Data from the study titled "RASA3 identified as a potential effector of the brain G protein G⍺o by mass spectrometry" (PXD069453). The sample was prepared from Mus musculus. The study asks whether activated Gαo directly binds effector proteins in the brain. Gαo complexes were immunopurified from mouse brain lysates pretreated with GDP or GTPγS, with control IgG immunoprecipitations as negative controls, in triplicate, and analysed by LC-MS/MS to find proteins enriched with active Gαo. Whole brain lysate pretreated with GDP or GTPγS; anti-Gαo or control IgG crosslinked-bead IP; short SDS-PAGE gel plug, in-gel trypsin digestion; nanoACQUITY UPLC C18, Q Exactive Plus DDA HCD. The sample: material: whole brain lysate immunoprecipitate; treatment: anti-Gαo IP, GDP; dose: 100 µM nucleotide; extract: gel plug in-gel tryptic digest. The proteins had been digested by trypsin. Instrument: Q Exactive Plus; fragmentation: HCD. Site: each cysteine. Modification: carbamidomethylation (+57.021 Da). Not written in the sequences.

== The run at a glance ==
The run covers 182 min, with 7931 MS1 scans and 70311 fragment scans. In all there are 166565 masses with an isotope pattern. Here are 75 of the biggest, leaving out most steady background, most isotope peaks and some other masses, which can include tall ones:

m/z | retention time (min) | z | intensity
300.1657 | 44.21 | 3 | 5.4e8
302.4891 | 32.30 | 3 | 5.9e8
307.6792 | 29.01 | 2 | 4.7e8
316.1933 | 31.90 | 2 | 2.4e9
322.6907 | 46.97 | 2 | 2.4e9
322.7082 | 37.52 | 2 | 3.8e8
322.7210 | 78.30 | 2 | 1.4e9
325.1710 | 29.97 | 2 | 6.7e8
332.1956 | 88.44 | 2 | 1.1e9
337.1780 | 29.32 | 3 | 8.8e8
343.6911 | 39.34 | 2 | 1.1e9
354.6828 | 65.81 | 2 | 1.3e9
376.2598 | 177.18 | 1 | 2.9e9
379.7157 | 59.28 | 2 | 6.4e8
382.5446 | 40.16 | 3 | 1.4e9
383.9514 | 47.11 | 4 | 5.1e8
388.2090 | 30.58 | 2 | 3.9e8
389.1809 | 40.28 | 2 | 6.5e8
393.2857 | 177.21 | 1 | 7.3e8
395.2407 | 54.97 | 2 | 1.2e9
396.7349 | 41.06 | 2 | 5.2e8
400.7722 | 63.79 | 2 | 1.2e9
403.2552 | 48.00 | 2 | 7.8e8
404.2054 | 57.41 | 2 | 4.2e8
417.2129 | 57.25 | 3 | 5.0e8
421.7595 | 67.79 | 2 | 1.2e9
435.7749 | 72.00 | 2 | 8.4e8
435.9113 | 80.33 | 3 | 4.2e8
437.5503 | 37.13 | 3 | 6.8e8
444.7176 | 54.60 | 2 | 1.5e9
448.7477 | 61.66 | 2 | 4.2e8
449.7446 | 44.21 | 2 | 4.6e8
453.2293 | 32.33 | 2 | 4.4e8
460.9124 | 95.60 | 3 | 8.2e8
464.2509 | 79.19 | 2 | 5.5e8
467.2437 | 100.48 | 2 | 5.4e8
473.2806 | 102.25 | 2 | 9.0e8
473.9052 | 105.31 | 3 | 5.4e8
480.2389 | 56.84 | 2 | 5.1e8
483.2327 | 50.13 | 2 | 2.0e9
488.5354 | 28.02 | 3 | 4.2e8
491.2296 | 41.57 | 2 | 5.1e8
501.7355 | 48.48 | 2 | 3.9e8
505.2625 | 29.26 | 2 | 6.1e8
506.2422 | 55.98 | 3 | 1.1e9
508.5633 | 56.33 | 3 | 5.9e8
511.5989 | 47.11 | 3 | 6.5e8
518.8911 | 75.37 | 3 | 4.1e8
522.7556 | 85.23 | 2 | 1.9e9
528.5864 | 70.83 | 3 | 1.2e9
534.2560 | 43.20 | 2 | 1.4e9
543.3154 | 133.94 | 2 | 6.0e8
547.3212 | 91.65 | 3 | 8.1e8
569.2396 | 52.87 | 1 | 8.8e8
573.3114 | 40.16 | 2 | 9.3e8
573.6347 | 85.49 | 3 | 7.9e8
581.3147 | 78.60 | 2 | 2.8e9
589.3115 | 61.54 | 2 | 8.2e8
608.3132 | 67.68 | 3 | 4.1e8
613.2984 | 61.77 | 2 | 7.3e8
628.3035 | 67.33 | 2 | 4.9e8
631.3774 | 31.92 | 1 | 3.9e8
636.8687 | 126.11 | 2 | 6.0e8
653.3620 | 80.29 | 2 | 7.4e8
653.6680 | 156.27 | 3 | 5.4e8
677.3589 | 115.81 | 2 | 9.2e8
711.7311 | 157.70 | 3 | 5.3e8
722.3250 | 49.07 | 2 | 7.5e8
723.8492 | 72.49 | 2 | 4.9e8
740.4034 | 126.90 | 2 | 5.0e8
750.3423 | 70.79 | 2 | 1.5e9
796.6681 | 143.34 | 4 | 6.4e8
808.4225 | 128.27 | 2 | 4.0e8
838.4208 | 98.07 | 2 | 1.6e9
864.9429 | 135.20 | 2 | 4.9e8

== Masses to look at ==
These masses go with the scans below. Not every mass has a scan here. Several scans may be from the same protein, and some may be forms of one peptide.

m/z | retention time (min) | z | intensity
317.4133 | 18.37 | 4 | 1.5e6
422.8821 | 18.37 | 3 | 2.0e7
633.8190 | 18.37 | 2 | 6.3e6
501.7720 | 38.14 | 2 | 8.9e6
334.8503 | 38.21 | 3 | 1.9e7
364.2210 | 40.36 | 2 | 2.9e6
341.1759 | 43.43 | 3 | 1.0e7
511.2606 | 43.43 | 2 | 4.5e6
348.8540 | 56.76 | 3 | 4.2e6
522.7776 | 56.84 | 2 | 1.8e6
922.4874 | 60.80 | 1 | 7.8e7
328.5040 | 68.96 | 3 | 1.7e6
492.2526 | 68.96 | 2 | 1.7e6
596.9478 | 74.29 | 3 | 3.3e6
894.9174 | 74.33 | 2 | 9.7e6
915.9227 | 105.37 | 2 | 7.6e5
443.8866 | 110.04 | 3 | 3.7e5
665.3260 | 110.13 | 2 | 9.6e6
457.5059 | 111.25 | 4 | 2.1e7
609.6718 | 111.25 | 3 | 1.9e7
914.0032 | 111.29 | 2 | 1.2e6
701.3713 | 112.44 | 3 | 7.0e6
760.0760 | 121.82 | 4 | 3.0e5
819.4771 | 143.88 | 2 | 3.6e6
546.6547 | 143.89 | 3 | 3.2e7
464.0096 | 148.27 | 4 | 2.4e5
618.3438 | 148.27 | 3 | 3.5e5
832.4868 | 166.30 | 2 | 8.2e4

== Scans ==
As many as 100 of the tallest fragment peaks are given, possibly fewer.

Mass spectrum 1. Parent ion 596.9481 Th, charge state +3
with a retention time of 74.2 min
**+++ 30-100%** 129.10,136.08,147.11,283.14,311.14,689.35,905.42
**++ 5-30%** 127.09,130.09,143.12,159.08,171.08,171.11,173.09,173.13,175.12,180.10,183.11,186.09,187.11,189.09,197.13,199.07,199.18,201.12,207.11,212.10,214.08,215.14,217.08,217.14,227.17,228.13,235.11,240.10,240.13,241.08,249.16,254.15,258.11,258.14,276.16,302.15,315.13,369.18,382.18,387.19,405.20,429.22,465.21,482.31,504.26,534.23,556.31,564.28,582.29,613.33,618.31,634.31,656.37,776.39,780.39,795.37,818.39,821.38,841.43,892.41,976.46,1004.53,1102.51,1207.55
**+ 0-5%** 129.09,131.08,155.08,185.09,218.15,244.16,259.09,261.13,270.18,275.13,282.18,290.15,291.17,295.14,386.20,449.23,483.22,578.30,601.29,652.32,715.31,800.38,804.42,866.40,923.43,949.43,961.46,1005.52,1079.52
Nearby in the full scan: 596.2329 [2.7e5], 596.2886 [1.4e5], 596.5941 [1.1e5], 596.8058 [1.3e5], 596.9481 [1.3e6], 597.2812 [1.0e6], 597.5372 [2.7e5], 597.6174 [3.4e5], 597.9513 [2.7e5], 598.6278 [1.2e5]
Identified fragments: immonium Y = 136.08; y1-H2O+ = 129.10; a2+ = 283.14; y6+ = 689.35; y8+ = 905.42; y1+ = 147.11; b2+ = 311.14; y7+ = 818.39; y1-NH3+ = 130.09; y2+ = 276.16; y3-H2O+ = 387.19; int. TV-CO = 173.13; y5+ = 618.31; b4-H2O+ = 465.21; y2-H2O+ = 258.14; y3+ = 405.20; int. SE = 217.08; int. SE-CO = 189.09; y4+ = 504.26; b5-H2O+ = 564.28; int. AN = 186.09; y12+ = 1207.55; int. TV = 201.12; int. TV-H2O = 183.11; b8-H2O+ = 795.37; int. AT = 173.09; int. VS = 187.11; int. SA = 159.08; int. SE-H2O = 199.07; int. EAN = 315.13; y9+ = 976.46; int. EE-H2O = 241.08; y11-H2O+ = 1102.51; b3+ = 382.18; b5+ = 582.29; b4+ = 483.22; int. AT-H2O = 155.08; y7-H2O+ = 800.38; y5-NH3+ = 601.29; int. SA-CO = 131.08; b9-H2O+ = 866.40; int. EE = 259.09
Plausible peptides:
1) YFATVSGSASEANVEEK (almost certain, 99%)

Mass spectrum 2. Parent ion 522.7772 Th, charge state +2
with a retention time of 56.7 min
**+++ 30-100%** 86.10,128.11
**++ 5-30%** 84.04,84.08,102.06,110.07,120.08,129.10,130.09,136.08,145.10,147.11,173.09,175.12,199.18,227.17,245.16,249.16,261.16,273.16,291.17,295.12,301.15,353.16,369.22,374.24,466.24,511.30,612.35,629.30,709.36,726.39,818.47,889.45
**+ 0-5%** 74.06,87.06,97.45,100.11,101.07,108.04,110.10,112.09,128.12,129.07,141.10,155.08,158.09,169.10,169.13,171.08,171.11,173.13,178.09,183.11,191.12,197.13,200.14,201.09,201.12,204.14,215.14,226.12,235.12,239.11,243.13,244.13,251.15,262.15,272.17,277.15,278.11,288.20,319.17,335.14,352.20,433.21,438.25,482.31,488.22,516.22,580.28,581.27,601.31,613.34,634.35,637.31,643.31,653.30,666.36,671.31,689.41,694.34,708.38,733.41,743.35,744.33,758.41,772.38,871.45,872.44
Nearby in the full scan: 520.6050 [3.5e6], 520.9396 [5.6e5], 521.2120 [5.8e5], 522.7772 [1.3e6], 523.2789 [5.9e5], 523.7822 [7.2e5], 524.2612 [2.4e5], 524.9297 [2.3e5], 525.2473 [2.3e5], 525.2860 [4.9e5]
Identified fragments: a1+ = 128.11; immonium L/I = 86.10; immonium Y = 136.08; y6+ = 726.39; a2+ = 291.17; y1-H2O+ = 129.10; immonium H = 110.07; immonium K-NH3 = 84.08; y7+ = 889.45; y1+ = 147.11; int. NTH = 353.16; int. NTHL = 466.24; y4+ = 511.30; y2+ = 261.16; y5+ = 612.35; y1-NH3+ = 130.09; y6-NH3+ = 709.36; y3+ = 374.24; b2-H2O+ = 301.15; b2+ = 319.17; immonium T = 74.06; int. TH = 239.11; int. HL = 251.15; int. NTH-H2O = 335.14; int. THL = 352.20; int. YNTH = 516.22; y6-H2O+ = 708.38; y2-NH3+ = 244.13; int. YN = 278.11; immonium N = 87.06; b3+ = 433.21; b5-H2O+ = 653.30; b5+ = 671.31; y7-H2O+ = 871.45
Plausible peptides:
1) [Acetyl]-LYNTHLNK (highly likely, 85%)
2) something else (less likely, 15%)

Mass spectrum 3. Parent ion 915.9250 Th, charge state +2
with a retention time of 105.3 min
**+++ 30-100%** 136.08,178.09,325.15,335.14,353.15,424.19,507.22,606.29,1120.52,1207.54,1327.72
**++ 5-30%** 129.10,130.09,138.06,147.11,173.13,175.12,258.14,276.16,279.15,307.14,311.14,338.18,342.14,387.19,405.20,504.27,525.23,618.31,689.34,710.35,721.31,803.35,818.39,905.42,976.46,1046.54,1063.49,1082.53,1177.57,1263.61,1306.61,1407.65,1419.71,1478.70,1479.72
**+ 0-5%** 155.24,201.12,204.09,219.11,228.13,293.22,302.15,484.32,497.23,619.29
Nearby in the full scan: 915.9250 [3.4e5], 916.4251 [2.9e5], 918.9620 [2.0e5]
Relative to scan 1, this peptide measures about 42.01 Da heavier. Shared peaks include that scan's y3+, y4+, y5+, y6+, y7+, y8+, y9+ and y12+. Shifted by that mass: that scan's b2+ to 353.15, b3+ to 424.19, b4+ to 525.23.
Identified fragments: y12+ = 1207.54; b4-H2O+ = 507.22; a2+ = 325.15; b2+ = 353.15; b3+ = 424.19; b2-H2O+ = 335.14; y11+ = 1120.52; a1+ = 178.09; immonium Y = 136.08; b5-H2O+ = 606.29; b4+ = 525.23; y6+ = 689.34; y13+ = 1306.61; y8+ = 905.42; y9+ = 976.46; y3+ = 405.20; y15+ = 1478.70; y14+ = 1407.65; y5+ = 618.31; y2+ = 276.16; y3-H2O+ = 387.19; y10+ = 1063.49; y1+ = 147.11; y1-H2O+ = 129.10; y1-NH3+ = 130.09; y4+ = 504.27; y7+ = 818.39; int. TV-CO = 173.13; y2-H2O+ = 258.14; int. FA = 219.11; int. TV = 201.12
Plausible peptides:
1) [Acetyl]-YFATVSGSASEANVEEK (highly likely, 85%)
2) something else (less likely, 15%)

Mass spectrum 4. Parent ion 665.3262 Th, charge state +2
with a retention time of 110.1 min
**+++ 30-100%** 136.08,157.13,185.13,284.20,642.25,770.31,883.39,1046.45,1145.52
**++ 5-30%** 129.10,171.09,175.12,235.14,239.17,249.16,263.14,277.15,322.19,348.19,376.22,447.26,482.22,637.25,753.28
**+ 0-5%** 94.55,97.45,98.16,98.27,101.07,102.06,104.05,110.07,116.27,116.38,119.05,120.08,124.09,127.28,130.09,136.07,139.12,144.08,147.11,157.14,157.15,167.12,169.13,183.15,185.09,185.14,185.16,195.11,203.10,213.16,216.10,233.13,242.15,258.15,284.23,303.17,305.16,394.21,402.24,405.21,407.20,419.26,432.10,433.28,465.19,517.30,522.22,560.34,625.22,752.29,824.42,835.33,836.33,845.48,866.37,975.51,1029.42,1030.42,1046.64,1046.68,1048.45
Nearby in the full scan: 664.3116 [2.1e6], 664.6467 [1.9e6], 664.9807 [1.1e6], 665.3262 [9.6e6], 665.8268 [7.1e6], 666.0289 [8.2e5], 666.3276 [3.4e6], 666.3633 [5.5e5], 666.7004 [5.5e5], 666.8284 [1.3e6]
Identified fragments: b2+ = 185.13; a2+ = 157.13; y7+ = 1046.45; y6+ = 883.39; y5+ = 770.31; y8+ = 1145.52; b3+ = 284.20; immonium Y = 136.08; y4+ = 642.25; int. VY-CO = 235.14; int. VY = 263.14; y1+ = 175.12; int. YL-CO = 249.16; y3+ = 482.22; b4+ = 447.26; y5-NH3+ = 753.28; int. IVY = 376.22; int. YL = 277.15; y2+ = 322.19; a4+ = 419.26; y4-NH3+ = 625.22; immonium F = 120.08; int. LQ = 242.15; immonium Q = 101.07; int. IV = 213.16; y3-NH3+ = 465.19; int. YLQ = 405.21; int. IV-CO = 185.16; y6-NH3+ = 866.37; b2-H2O+ = 167.12; y7-NH3+ = 1029.42; y2-NH3+ = 305.16; b5+ = 560.34
Plausible peptides:
1) AIVYLQCCFR (almost certain, 99%)

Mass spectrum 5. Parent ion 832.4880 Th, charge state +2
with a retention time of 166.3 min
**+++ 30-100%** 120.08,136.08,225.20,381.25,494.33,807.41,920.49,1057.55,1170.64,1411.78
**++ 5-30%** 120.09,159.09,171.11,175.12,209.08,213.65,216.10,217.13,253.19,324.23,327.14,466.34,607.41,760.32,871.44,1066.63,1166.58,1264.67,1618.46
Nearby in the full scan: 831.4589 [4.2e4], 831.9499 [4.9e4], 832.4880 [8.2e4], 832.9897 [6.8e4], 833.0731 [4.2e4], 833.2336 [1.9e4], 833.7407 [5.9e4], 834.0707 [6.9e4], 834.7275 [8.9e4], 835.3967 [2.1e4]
Identified fragments: b4+ = 381.25; y8+ = 807.41; y10+ = 1057.55; immonium F = 120.08; a2+ = 225.20; y9+ = 920.49; y14+ = 1411.78; y11+ = 1170.64; b5+ = 494.33; b2+ = 253.19; y1+ = 175.12; b3+ = 324.23; a5+ = 466.34; b6+ = 607.41; int. GI = 171.11
Plausible peptides:
1) [Delta:H(2)C(2)]-ILAGILHLGNVGFASR (highly likely, 90%)

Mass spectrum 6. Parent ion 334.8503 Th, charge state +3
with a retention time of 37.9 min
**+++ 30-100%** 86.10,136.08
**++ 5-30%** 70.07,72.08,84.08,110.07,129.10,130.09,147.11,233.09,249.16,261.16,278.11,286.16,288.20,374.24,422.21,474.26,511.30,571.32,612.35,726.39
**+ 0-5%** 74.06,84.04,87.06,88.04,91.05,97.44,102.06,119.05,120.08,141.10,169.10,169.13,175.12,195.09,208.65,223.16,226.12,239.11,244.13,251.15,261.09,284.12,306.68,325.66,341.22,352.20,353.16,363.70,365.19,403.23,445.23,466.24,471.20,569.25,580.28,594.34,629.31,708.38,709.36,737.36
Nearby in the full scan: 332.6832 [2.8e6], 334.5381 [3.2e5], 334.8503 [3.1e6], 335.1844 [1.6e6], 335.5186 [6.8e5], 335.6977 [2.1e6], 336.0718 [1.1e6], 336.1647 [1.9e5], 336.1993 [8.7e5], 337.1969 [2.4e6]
Compared with scan 2, the neutral mass is about 42.01 Da lighter. The peaks in common include that scan's y1+, y2+, y3+, y4+, y5+ and y6+. Moved by the same mass: that scan's b5+ to 629.31.
Identified fragments: immonium L/I = 86.10; immonium Y = 136.08; immonium K-NH3 = 84.08; y1-H2O+ = 129.10; y1+ = 147.11; immonium H = 110.07; y2+ = 261.16; a2+ = 249.16; y5+ = 612.35; y1-NH3+ = 130.09; y3+ = 374.24; y6+ = 726.39; y4+ = 511.30; int. YN = 278.11; int. TH = 239.11; immonium N = 87.06; int. NTHL = 466.24; int. HL = 251.15; int. NTH = 353.16; y6-NH3+ = 709.36; int. THL = 352.20; y1++ = 74.06; y6++ = 363.70; y7++ = 445.23; int. HLN = 365.19; int. HL-CO = 223.16; y5++ = 306.68; b5+ = 629.31; y2-NH3+ = 244.13; y5-H2O+ = 594.34; y6-H2O+ = 708.38
Plausible peptides:
1) LYNTHLNK (almost certain, 99%)

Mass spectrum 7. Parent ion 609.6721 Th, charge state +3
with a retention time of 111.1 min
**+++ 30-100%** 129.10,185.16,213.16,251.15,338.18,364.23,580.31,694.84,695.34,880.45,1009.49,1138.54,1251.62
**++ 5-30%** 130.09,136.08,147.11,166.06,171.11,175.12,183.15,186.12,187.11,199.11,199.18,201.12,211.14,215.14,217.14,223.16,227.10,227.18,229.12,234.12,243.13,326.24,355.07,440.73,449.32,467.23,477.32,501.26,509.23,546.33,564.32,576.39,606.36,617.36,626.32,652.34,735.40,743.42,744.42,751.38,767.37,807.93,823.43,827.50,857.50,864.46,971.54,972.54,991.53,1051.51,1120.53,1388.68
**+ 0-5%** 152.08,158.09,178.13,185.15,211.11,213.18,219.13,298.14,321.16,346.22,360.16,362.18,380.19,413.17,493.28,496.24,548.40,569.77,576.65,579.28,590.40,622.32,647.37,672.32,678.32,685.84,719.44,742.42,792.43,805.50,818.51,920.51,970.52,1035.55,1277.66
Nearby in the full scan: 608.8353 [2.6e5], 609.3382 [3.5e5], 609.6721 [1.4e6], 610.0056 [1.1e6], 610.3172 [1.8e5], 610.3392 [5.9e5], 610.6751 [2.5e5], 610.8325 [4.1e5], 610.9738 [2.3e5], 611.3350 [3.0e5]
Identified fragments: a2+ = 185.16; y5+ = 695.34; b2+ = 213.16; int. LH = 251.15; y2+ = 338.18; y9+ = 1138.54; y10+ = 1251.62; int. LLH = 364.23; y8+ = 1009.49; y11++ = 694.84; y4+ = 580.31; y7+ = 880.45; y1+ = 175.12; y13++ = 807.93; y12++ = 751.38; int. LL-CO = 199.18; int. LH-CO = 223.16; b3+ = 326.24; y10++ = 626.32; y3+ = 467.23; int. LLLH = 477.32; int. DL = 229.12; immonium Y = 136.08; int. LL = 227.18; y14++ = 864.46; int. GK = 186.12; y9-H2O+ = 1120.53; int. DL-CO = 201.12; y11+ = 1388.68; int. LE = 243.13; int. LE-CO = 215.14; y6+ = 823.43; y7++ = 440.73; b5+ = 576.39; int. HLEE = 509.23; y12+++ = 501.26; int. HLE = 380.19; int. LHLE = 493.28; y1-NH3+ = 158.09; b7+ = 818.51; int. HLE-H2O = 362.18; y9++ = 569.77; y2-NH3+ = 321.16; y5-NH3+ = 678.32; y8-H2O++ = 496.24; y11-H2O++ = 685.84; y14+++ = 576.65
Plausible peptides:
1) VLLLHLEEGKDLEYR (almost certain, 99%)

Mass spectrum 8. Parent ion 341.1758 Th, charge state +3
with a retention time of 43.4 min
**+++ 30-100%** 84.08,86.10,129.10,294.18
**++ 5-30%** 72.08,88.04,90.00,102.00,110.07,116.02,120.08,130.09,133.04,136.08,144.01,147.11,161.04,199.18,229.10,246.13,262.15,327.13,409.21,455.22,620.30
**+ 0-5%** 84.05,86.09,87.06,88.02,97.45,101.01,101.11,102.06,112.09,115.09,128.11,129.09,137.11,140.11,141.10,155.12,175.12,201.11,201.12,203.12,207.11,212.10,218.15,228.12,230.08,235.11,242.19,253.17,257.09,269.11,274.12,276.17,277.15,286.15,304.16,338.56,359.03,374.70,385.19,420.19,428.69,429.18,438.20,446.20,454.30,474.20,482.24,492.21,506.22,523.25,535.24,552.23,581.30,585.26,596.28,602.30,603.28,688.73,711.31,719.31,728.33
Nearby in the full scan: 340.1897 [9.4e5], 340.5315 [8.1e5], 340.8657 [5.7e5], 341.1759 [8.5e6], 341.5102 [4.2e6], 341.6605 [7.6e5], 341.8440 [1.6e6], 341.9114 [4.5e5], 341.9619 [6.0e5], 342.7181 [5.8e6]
Identified fragments: y1-H2O+ = 129.10; immonium K-NH3 = 84.08; immonium L/I = 86.10; y2+ = 294.18; y5+ = 620.30; immonium F = 120.08; y1+ = 147.11; a2+ = 246.13; y1-NH3+ = 130.09; a1+ = 133.04; int. PND = 327.13; int. KPND = 455.22; immonium D = 88.04; y3+ = 409.21; y5-NH3+ = 603.28; int. PNDF = 474.20; b2+ = 274.12; y4+ = 523.25; y2-H2O+ = 276.17; y5-H2O+ = 602.30; immonium K = 101.11; b3-NH3+ = 385.19; y2-NH3+ = 277.15; b4-NH3+ = 482.24; immonium N = 87.06; b5-NH3+ = 596.28; y6++ = 374.70; y4-NH3+ = 506.22; b6+ = 728.33; b6-NH3+ = 711.31
Plausible peptides:
1) CIKPNDFK (almost certain, 99%)

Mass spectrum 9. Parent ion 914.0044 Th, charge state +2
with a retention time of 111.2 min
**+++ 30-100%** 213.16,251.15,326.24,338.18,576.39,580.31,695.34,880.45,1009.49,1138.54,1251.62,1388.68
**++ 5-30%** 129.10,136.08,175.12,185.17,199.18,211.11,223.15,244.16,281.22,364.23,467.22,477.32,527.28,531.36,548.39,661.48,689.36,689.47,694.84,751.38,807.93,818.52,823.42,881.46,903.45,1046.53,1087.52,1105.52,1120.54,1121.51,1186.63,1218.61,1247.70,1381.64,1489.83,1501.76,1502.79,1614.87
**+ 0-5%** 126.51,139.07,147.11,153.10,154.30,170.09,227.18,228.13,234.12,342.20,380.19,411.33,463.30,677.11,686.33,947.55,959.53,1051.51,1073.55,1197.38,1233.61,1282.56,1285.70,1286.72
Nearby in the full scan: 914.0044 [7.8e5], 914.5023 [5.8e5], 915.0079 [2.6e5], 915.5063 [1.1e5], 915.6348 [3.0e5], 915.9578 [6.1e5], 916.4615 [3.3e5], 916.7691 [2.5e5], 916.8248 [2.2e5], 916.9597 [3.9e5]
The same neutral mass as scan 7, at another charge and at about the same time. Shared peaks include scan 7's y7+, y8+, y9+, y10+, y11+, y11++, y12++ and y13++.
Identified fragments: y10+ = 1251.62; y11+ = 1388.68; y9+ = 1138.54; b2+ = 213.16; b3+ = 326.24; y2+ = 338.18; b5+ = 576.39; y4+ = 580.31; y7+ = 880.45; y8+ = 1009.49; y5+ = 695.34; int. LH = 251.15; a5+ = 548.39; b6+ = 689.47; a2+ = 185.17; y11++ = 694.84; y1+ = 175.12; y12+ = 1501.76; y13++ = 807.93; a6+ = 661.48; int. LH-CO = 223.15; int. LLH = 364.23; b7+ = 818.52; b13+ = 1489.83; y3+ = 467.22; y12++ = 751.38; int. LL-CO = 199.18; immonium Y = 136.08; b11+ = 1247.70; y9-NH3+ = 1121.51; y6+ = 823.42; int. LLLH = 477.32; y10-H2O+ = 1233.61; int. LL = 227.18; int. HLE = 380.19; y11-NH3++ = 686.33
Plausible peptides:
1) VLLLHLEEGKDLEYR (almost certain, 99%)

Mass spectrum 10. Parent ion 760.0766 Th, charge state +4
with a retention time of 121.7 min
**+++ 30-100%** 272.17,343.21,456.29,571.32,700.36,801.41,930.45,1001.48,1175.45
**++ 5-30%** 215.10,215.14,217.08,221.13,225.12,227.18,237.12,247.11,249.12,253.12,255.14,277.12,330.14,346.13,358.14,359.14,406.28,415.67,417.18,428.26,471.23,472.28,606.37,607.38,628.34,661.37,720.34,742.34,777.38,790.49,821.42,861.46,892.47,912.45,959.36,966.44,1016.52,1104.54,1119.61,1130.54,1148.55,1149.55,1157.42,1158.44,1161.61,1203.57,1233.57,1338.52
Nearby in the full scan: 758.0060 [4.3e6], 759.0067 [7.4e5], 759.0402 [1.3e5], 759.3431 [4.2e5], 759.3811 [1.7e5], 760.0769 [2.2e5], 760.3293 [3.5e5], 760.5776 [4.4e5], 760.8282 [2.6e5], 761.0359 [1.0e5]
Identified fragments: y5+ = 571.32; y3+ = 343.21; y2+ = 272.17; y4+ = 456.29; y7+ = 801.41; y8+ = 930.45; y6+ = 700.36; b11+ = 1175.45; y9+ = 1001.48; b2+ = 217.08; b12+ = 1338.52; b9+ = 959.36; int. TF-CO = 221.13; int. TF = 249.12; y8-H2O+ = 912.45; y10-H2O+ = 1130.54; y2-NH3+ = 255.14; y10+ = 1148.55; int. EF = 277.12; b11-H2O+ = 1157.42; b8++ = 415.67
Plausible peptides:
1) TDSTHSSNESEYTFSSEFAETEDIAPR (almost certain, 99%)

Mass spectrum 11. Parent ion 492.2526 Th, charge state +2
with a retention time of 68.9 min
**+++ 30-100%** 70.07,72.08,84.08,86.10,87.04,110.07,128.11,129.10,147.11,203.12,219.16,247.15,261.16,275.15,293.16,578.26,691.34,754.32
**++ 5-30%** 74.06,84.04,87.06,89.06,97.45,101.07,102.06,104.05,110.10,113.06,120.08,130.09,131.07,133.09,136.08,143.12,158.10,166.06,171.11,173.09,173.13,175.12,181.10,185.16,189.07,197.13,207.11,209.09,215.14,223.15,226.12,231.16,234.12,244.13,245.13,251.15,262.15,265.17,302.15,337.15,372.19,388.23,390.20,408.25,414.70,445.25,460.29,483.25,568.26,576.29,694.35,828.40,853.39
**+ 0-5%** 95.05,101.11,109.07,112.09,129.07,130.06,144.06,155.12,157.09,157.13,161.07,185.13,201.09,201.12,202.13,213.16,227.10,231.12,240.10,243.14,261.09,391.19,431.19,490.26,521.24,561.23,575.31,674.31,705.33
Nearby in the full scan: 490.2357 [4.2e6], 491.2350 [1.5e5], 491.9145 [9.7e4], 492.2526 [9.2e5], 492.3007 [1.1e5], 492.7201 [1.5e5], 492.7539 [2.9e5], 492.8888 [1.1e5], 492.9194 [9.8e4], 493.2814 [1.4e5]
Identified fragments: immonium L/I = 86.10; y1-H2O+ = 129.10; y6+ = 691.34; b2-H2O+ = 275.15; immonium H = 110.07; y5+ = 578.26; immonium K-NH3 = 84.08; a1+ = 128.11; y2+ = 261.16; b2+ = 293.16; y1+ = 147.11; immonium M = 104.05; y1-NH3+ = 130.09; immonium E = 102.06; immonium E-H2O = 84.04; y7++ = 414.70; a2+ = 265.17; y2-NH3+ = 244.13; b3-H2O+ = 388.23; b4-H2O+ = 445.25; y3-H2O+ = 372.19; immonium N = 87.06; y3+ = 390.20; precursor-H2O++ = 483.25; y7+ = 828.40; b5-H2O+ = 576.29; int. IGM = 302.15; y4+ = 521.24; int. IGME = 431.19; y5-NH3+ = 561.23; immonium K = 101.11; y2-H2O+ = 243.14; y6-NH3+ = 674.31
Plausible peptides:
1) [Acetyl]-LHIGMENK (highly likely, 90%)

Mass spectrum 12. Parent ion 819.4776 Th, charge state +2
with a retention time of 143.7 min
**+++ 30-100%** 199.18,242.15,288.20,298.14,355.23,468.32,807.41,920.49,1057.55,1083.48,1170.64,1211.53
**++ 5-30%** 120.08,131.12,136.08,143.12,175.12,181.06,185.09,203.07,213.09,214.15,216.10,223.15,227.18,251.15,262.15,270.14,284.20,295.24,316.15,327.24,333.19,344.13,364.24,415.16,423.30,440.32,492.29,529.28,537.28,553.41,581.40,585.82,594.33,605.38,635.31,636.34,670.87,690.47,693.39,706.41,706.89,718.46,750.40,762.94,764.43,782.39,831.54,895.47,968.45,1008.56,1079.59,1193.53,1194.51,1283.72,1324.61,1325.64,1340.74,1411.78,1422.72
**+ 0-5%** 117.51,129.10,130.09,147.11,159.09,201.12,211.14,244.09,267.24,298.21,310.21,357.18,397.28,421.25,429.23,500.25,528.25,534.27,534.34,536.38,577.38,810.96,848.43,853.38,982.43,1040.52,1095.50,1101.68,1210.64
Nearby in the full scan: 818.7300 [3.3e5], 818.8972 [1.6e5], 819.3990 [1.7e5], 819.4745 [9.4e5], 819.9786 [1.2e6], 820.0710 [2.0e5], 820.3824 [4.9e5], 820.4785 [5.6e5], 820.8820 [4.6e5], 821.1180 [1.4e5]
Against scan 5, the neutral mass is about 26.02 Da lighter. Recurring here: scan 5's y1+, y8+, y9+, y10+, y11+ and y14+. Shifted by that mass: that scan's b2+ to 227.18, b3+ to 298.21, b4+ to 355.23, b5+ to 468.32, b6+ to 581.40.
Identified fragments: y8+ = 807.41; y10+ = 1057.55; y9+ = 920.49; y11+ = 1170.64; b4+ = 355.23; int. LAG = 242.15; b5+ = 468.32; a2+ = 199.18; b2+ = 227.18; a5+ = 440.32; b7+ = 718.46; y1+ = 175.12; immonium F = 120.08; y14+ = 1411.78; y5+ = 537.28; a4+ = 327.24; int. LH = 251.15; y10++ = 529.28; y13+ = 1340.74; b8+ = 831.54; a7+ = 690.47; b6+ = 581.40; y7+ = 750.40; y13++ = 670.87; int. ILH = 364.24; int. LH-CO = 223.15; y6+ = 636.34; y11++ = 585.82; a6+ = 553.41; y3+ = 333.19; int. GIL = 284.20; y2+ = 262.15; y15++ = 762.94; y12+ = 1283.72; int. GILH = 421.25; b3+ = 298.21; y10-NH3+ = 1040.52; b11+ = 1101.68; precursor-NH3++ = 810.96
Plausible peptides:
1) ILAGILHLGNVGFASR (almost certain, 99%)

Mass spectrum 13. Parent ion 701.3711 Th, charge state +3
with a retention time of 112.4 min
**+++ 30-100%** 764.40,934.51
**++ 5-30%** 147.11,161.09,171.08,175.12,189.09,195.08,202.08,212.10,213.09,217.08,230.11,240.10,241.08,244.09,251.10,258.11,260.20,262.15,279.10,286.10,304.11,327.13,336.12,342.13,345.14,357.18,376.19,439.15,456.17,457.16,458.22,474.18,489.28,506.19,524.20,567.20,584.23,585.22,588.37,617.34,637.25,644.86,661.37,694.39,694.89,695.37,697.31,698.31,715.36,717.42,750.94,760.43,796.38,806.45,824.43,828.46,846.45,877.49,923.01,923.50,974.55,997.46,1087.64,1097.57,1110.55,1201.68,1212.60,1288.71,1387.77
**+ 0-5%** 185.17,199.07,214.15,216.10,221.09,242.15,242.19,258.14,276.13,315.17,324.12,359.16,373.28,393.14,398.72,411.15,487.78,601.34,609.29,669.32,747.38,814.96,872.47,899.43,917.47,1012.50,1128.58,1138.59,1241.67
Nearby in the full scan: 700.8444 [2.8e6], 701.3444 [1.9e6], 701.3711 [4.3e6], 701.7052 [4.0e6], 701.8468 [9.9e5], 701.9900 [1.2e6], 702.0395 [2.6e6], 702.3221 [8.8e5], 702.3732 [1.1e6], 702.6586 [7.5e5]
Identified fragments: y7+ = 846.45; y8+ = 974.55; y1+ = 147.11; y11+ = 1288.71; y2+ = 260.20; b6-H2O+ = 697.31; int. TDQ = 345.14; y11++ = 644.86; b2-NH3+ = 241.08; b4-H2O+ = 456.17; b7-H2O+ = 796.38; y12++ 13C = 694.89; y12++ = 694.39; a2+ = 230.11; b5-H2O+ = 584.23; b6-NH3+ = 698.31; y13++ = 750.94; b4-NH3+ = 457.16; b3-NH3+ = 342.13; b2+ = 258.11; b9-H2O+ = 997.46; b2-H2O+ = 240.10; y6+ = 717.42; b5-NH3+ = 585.22; b10-H2O+ = 1110.55; y14-NH3++ = 806.45; precursor-H2O+++ = 695.37; b4+ = 474.18; y5+ = 588.37; y9+ = 1087.64; y16++ = 923.01; y12+ = 1387.77; int. TDQL = 458.22; y7-H2O+ = 828.46; int. TDQ-H2O = 327.13; y10+ = 1201.68; int. DQL = 357.18; y2-H2O+ = 242.19; int. SNL = 315.17; y15++ = 872.47; y14++ = 814.96; y3+ = 373.28; y10++ = 601.34; y8++ = 487.78
Plausible peptides:
1) QETDQLVSNLKEENTLLK (almost certain, 99%)
Likely also present: STDYGIFQINSR [z=2] - y1+ = 175.12; b2+ = 189.09; y2+ = 262.15; b3+ = 304.11; y3+ = 376.19; y4+ = 489.28; b5+ = 524.20; y5+ = 617.34; y6+ = 764.40; y7+ = 877.49; y8+ = 934.51; y9+ = 1097.57; y10+ = 1212.60

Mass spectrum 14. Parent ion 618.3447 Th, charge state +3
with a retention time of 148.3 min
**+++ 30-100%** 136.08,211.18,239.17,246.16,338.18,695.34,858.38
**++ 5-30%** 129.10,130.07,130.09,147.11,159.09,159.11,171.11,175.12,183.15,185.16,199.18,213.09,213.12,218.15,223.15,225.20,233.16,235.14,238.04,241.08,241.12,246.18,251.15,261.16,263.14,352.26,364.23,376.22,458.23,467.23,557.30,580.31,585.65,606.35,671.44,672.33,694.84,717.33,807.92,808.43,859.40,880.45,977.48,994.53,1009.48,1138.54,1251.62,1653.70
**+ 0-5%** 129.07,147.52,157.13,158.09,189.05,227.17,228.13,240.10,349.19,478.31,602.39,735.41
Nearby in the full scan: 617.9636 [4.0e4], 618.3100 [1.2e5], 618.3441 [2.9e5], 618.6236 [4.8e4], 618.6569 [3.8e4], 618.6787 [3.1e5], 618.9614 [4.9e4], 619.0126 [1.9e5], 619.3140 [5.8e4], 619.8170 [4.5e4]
Relative to scan 7, this peptide measures about 26.02 Da heavier. Recurring here: scan 7's y4+, y5+, y7+, y8+, y9+, y10+, y11++ and y13++. Moved by the same mass: scan 7's b2+ to 239.17, b3+ to 352.26, b5+ to 602.39.
Identified fragments: a2+ = 211.18; b2+ = 239.17; y5+ = 695.34; y2+ = 338.18; immonium Y = 136.08; int. LH = 251.15; y9+ = 1138.54; y1+ = 175.12; int. LLH = 364.23; y10+ = 1251.62; y4+ = 580.31; y7+ = 880.45; b3+ = 352.26; int. LH-CO = 223.15; y8+ = 1009.48; y3+ = 467.23; y13++ = 807.92; int. LL-CO = 199.18; y11++ = 694.84; b5+ = 602.39; int. LL = 227.17; y1-NH3+ = 158.09
Plausible peptides:
1) [Delta:H(2)C(2)]-VLLLHLEEGKDLEYR (highly likely, 85%)
2) something else (less likely, 15%)

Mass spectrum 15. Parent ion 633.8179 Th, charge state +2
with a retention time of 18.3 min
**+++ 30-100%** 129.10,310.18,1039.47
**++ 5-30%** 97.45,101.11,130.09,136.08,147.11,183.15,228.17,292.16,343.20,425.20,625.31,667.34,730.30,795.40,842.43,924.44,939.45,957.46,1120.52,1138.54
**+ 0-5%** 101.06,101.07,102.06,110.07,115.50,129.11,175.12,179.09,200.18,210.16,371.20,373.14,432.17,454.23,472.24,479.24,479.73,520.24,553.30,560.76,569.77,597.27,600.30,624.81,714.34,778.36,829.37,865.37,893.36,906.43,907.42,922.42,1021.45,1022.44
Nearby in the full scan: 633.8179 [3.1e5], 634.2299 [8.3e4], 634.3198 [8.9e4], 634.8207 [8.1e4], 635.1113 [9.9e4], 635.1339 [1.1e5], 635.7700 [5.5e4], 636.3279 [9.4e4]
Identified fragments: y1-H2O+ = 129.10; y2+ = 310.18; y8+ = 1039.47; b8+ = 957.46; y1+ = 147.11; y9+ = 1138.54; b8-H2O+ = 939.45; y7+ = 924.44; y1-NH3+ = 130.09; y3+ = 425.20; b9+ = 1120.52; b3+ = 343.20; b2+ = 228.17; precursor-NH3++ = 625.31; y2-H2O+ = 292.16; a1+ = 101.11; immonium Y = 136.08; y6+ = 795.40; y5+ = 667.34; b7+ = 842.43; y8-NH3+ = 1022.44; y6-NH3+ = 778.36; b2-H2O+ = 210.16; y4+ = 553.30; y7-H2O+ = 906.43; b6+ = 714.34; y9++ = 569.77; y7-NH3+ = 907.42; b4+ = 472.24; y8-H2O+ = 1021.45; immonium Q = 101.07; precursor-H2O++ = 624.81; a2+ = 200.18; b8++ = 479.24; y8++ = 520.24; int. DEQ = 373.14; b4-H2O+ = 454.23; immonium E = 102.06; b9++ = 560.76; int. QNK = 371.20; b5+ = 600.30
Plausible peptides:
1) KVDEQNKDYK (almost certain, 99%)

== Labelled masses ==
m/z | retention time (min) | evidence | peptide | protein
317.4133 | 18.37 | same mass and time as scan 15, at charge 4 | KVDEQNKDYK | Myo5a
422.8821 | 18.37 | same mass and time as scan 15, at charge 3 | KVDEQNKDYK | Myo5a
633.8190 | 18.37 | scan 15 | KVDEQNKDYK | Myo5a
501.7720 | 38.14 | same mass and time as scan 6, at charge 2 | LYNTHLNK | Myo5a
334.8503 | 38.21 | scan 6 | LYNTHLNK | Myo5a
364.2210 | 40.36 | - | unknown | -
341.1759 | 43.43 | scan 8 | CIKPNDFK | Myo5a
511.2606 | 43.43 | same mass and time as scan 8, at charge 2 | CIKPNDFK | Myo5a
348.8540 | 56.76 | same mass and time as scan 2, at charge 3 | [Acetyl]-LYNTHLNK | Myo5a
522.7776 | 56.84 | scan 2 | [Acetyl]-LYNTHLNK | Myo5a
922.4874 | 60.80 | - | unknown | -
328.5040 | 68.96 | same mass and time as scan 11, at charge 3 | [Acetyl]-LHIGMENK | Myo5a
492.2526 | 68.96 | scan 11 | [Acetyl]-LHIGMENK | Myo5a
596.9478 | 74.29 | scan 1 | YFATVSGSASEANVEEK | Myo5a
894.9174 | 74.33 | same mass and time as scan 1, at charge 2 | YFATVSGSASEANVEEK | Myo5a
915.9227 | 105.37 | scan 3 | [Acetyl]-YFATVSGSASEANVEEK | Myo5a
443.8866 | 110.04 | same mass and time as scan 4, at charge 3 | AIVYLQCCFR | Myo5a
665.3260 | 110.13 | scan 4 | AIVYLQCCFR | Myo5a
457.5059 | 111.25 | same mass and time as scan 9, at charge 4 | VLLLHLEEGKDLEYR | Myo5a
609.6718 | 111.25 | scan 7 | VLLLHLEEGKDLEYR | Myo5a
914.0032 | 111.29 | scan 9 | VLLLHLEEGKDLEYR | Myo5a
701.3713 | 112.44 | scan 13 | QETDQLVSNLKEENTLLK | Myo5a
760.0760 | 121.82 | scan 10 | TDSTHSSNESEYTFSSEFAETEDIAPR | Myo5a
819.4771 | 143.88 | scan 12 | ILAGILHLGNVGFASR | Myo5a
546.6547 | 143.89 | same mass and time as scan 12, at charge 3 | ILAGILHLGNVGFASR | Myo5a
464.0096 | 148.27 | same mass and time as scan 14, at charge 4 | [Delta:H(2)C(2)]-VLLLHLEEGKDLEYR | Myo5a
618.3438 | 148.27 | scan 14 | [Delta:H(2)C(2)]-VLLLHLEEGKDLEYR | Myo5a
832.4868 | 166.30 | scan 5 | [Delta:H(2)C(2)]-ILAGILHLGNVGFASR | Myo5a

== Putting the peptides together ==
- Scans 1, 2, 3, 4, 5, 6, 7, 8, 9, 10, 11, 12, 13, 14 and 15: 10 peptides of Unconventional myosin-Va (Myo5a, Q99104). These scans cover residues 37-51, 179-195, 328-343, 527-534, 660-667, 888-897, 921-928, 935-944, 1018-1035 and 1113-1139 of its 1853 residues.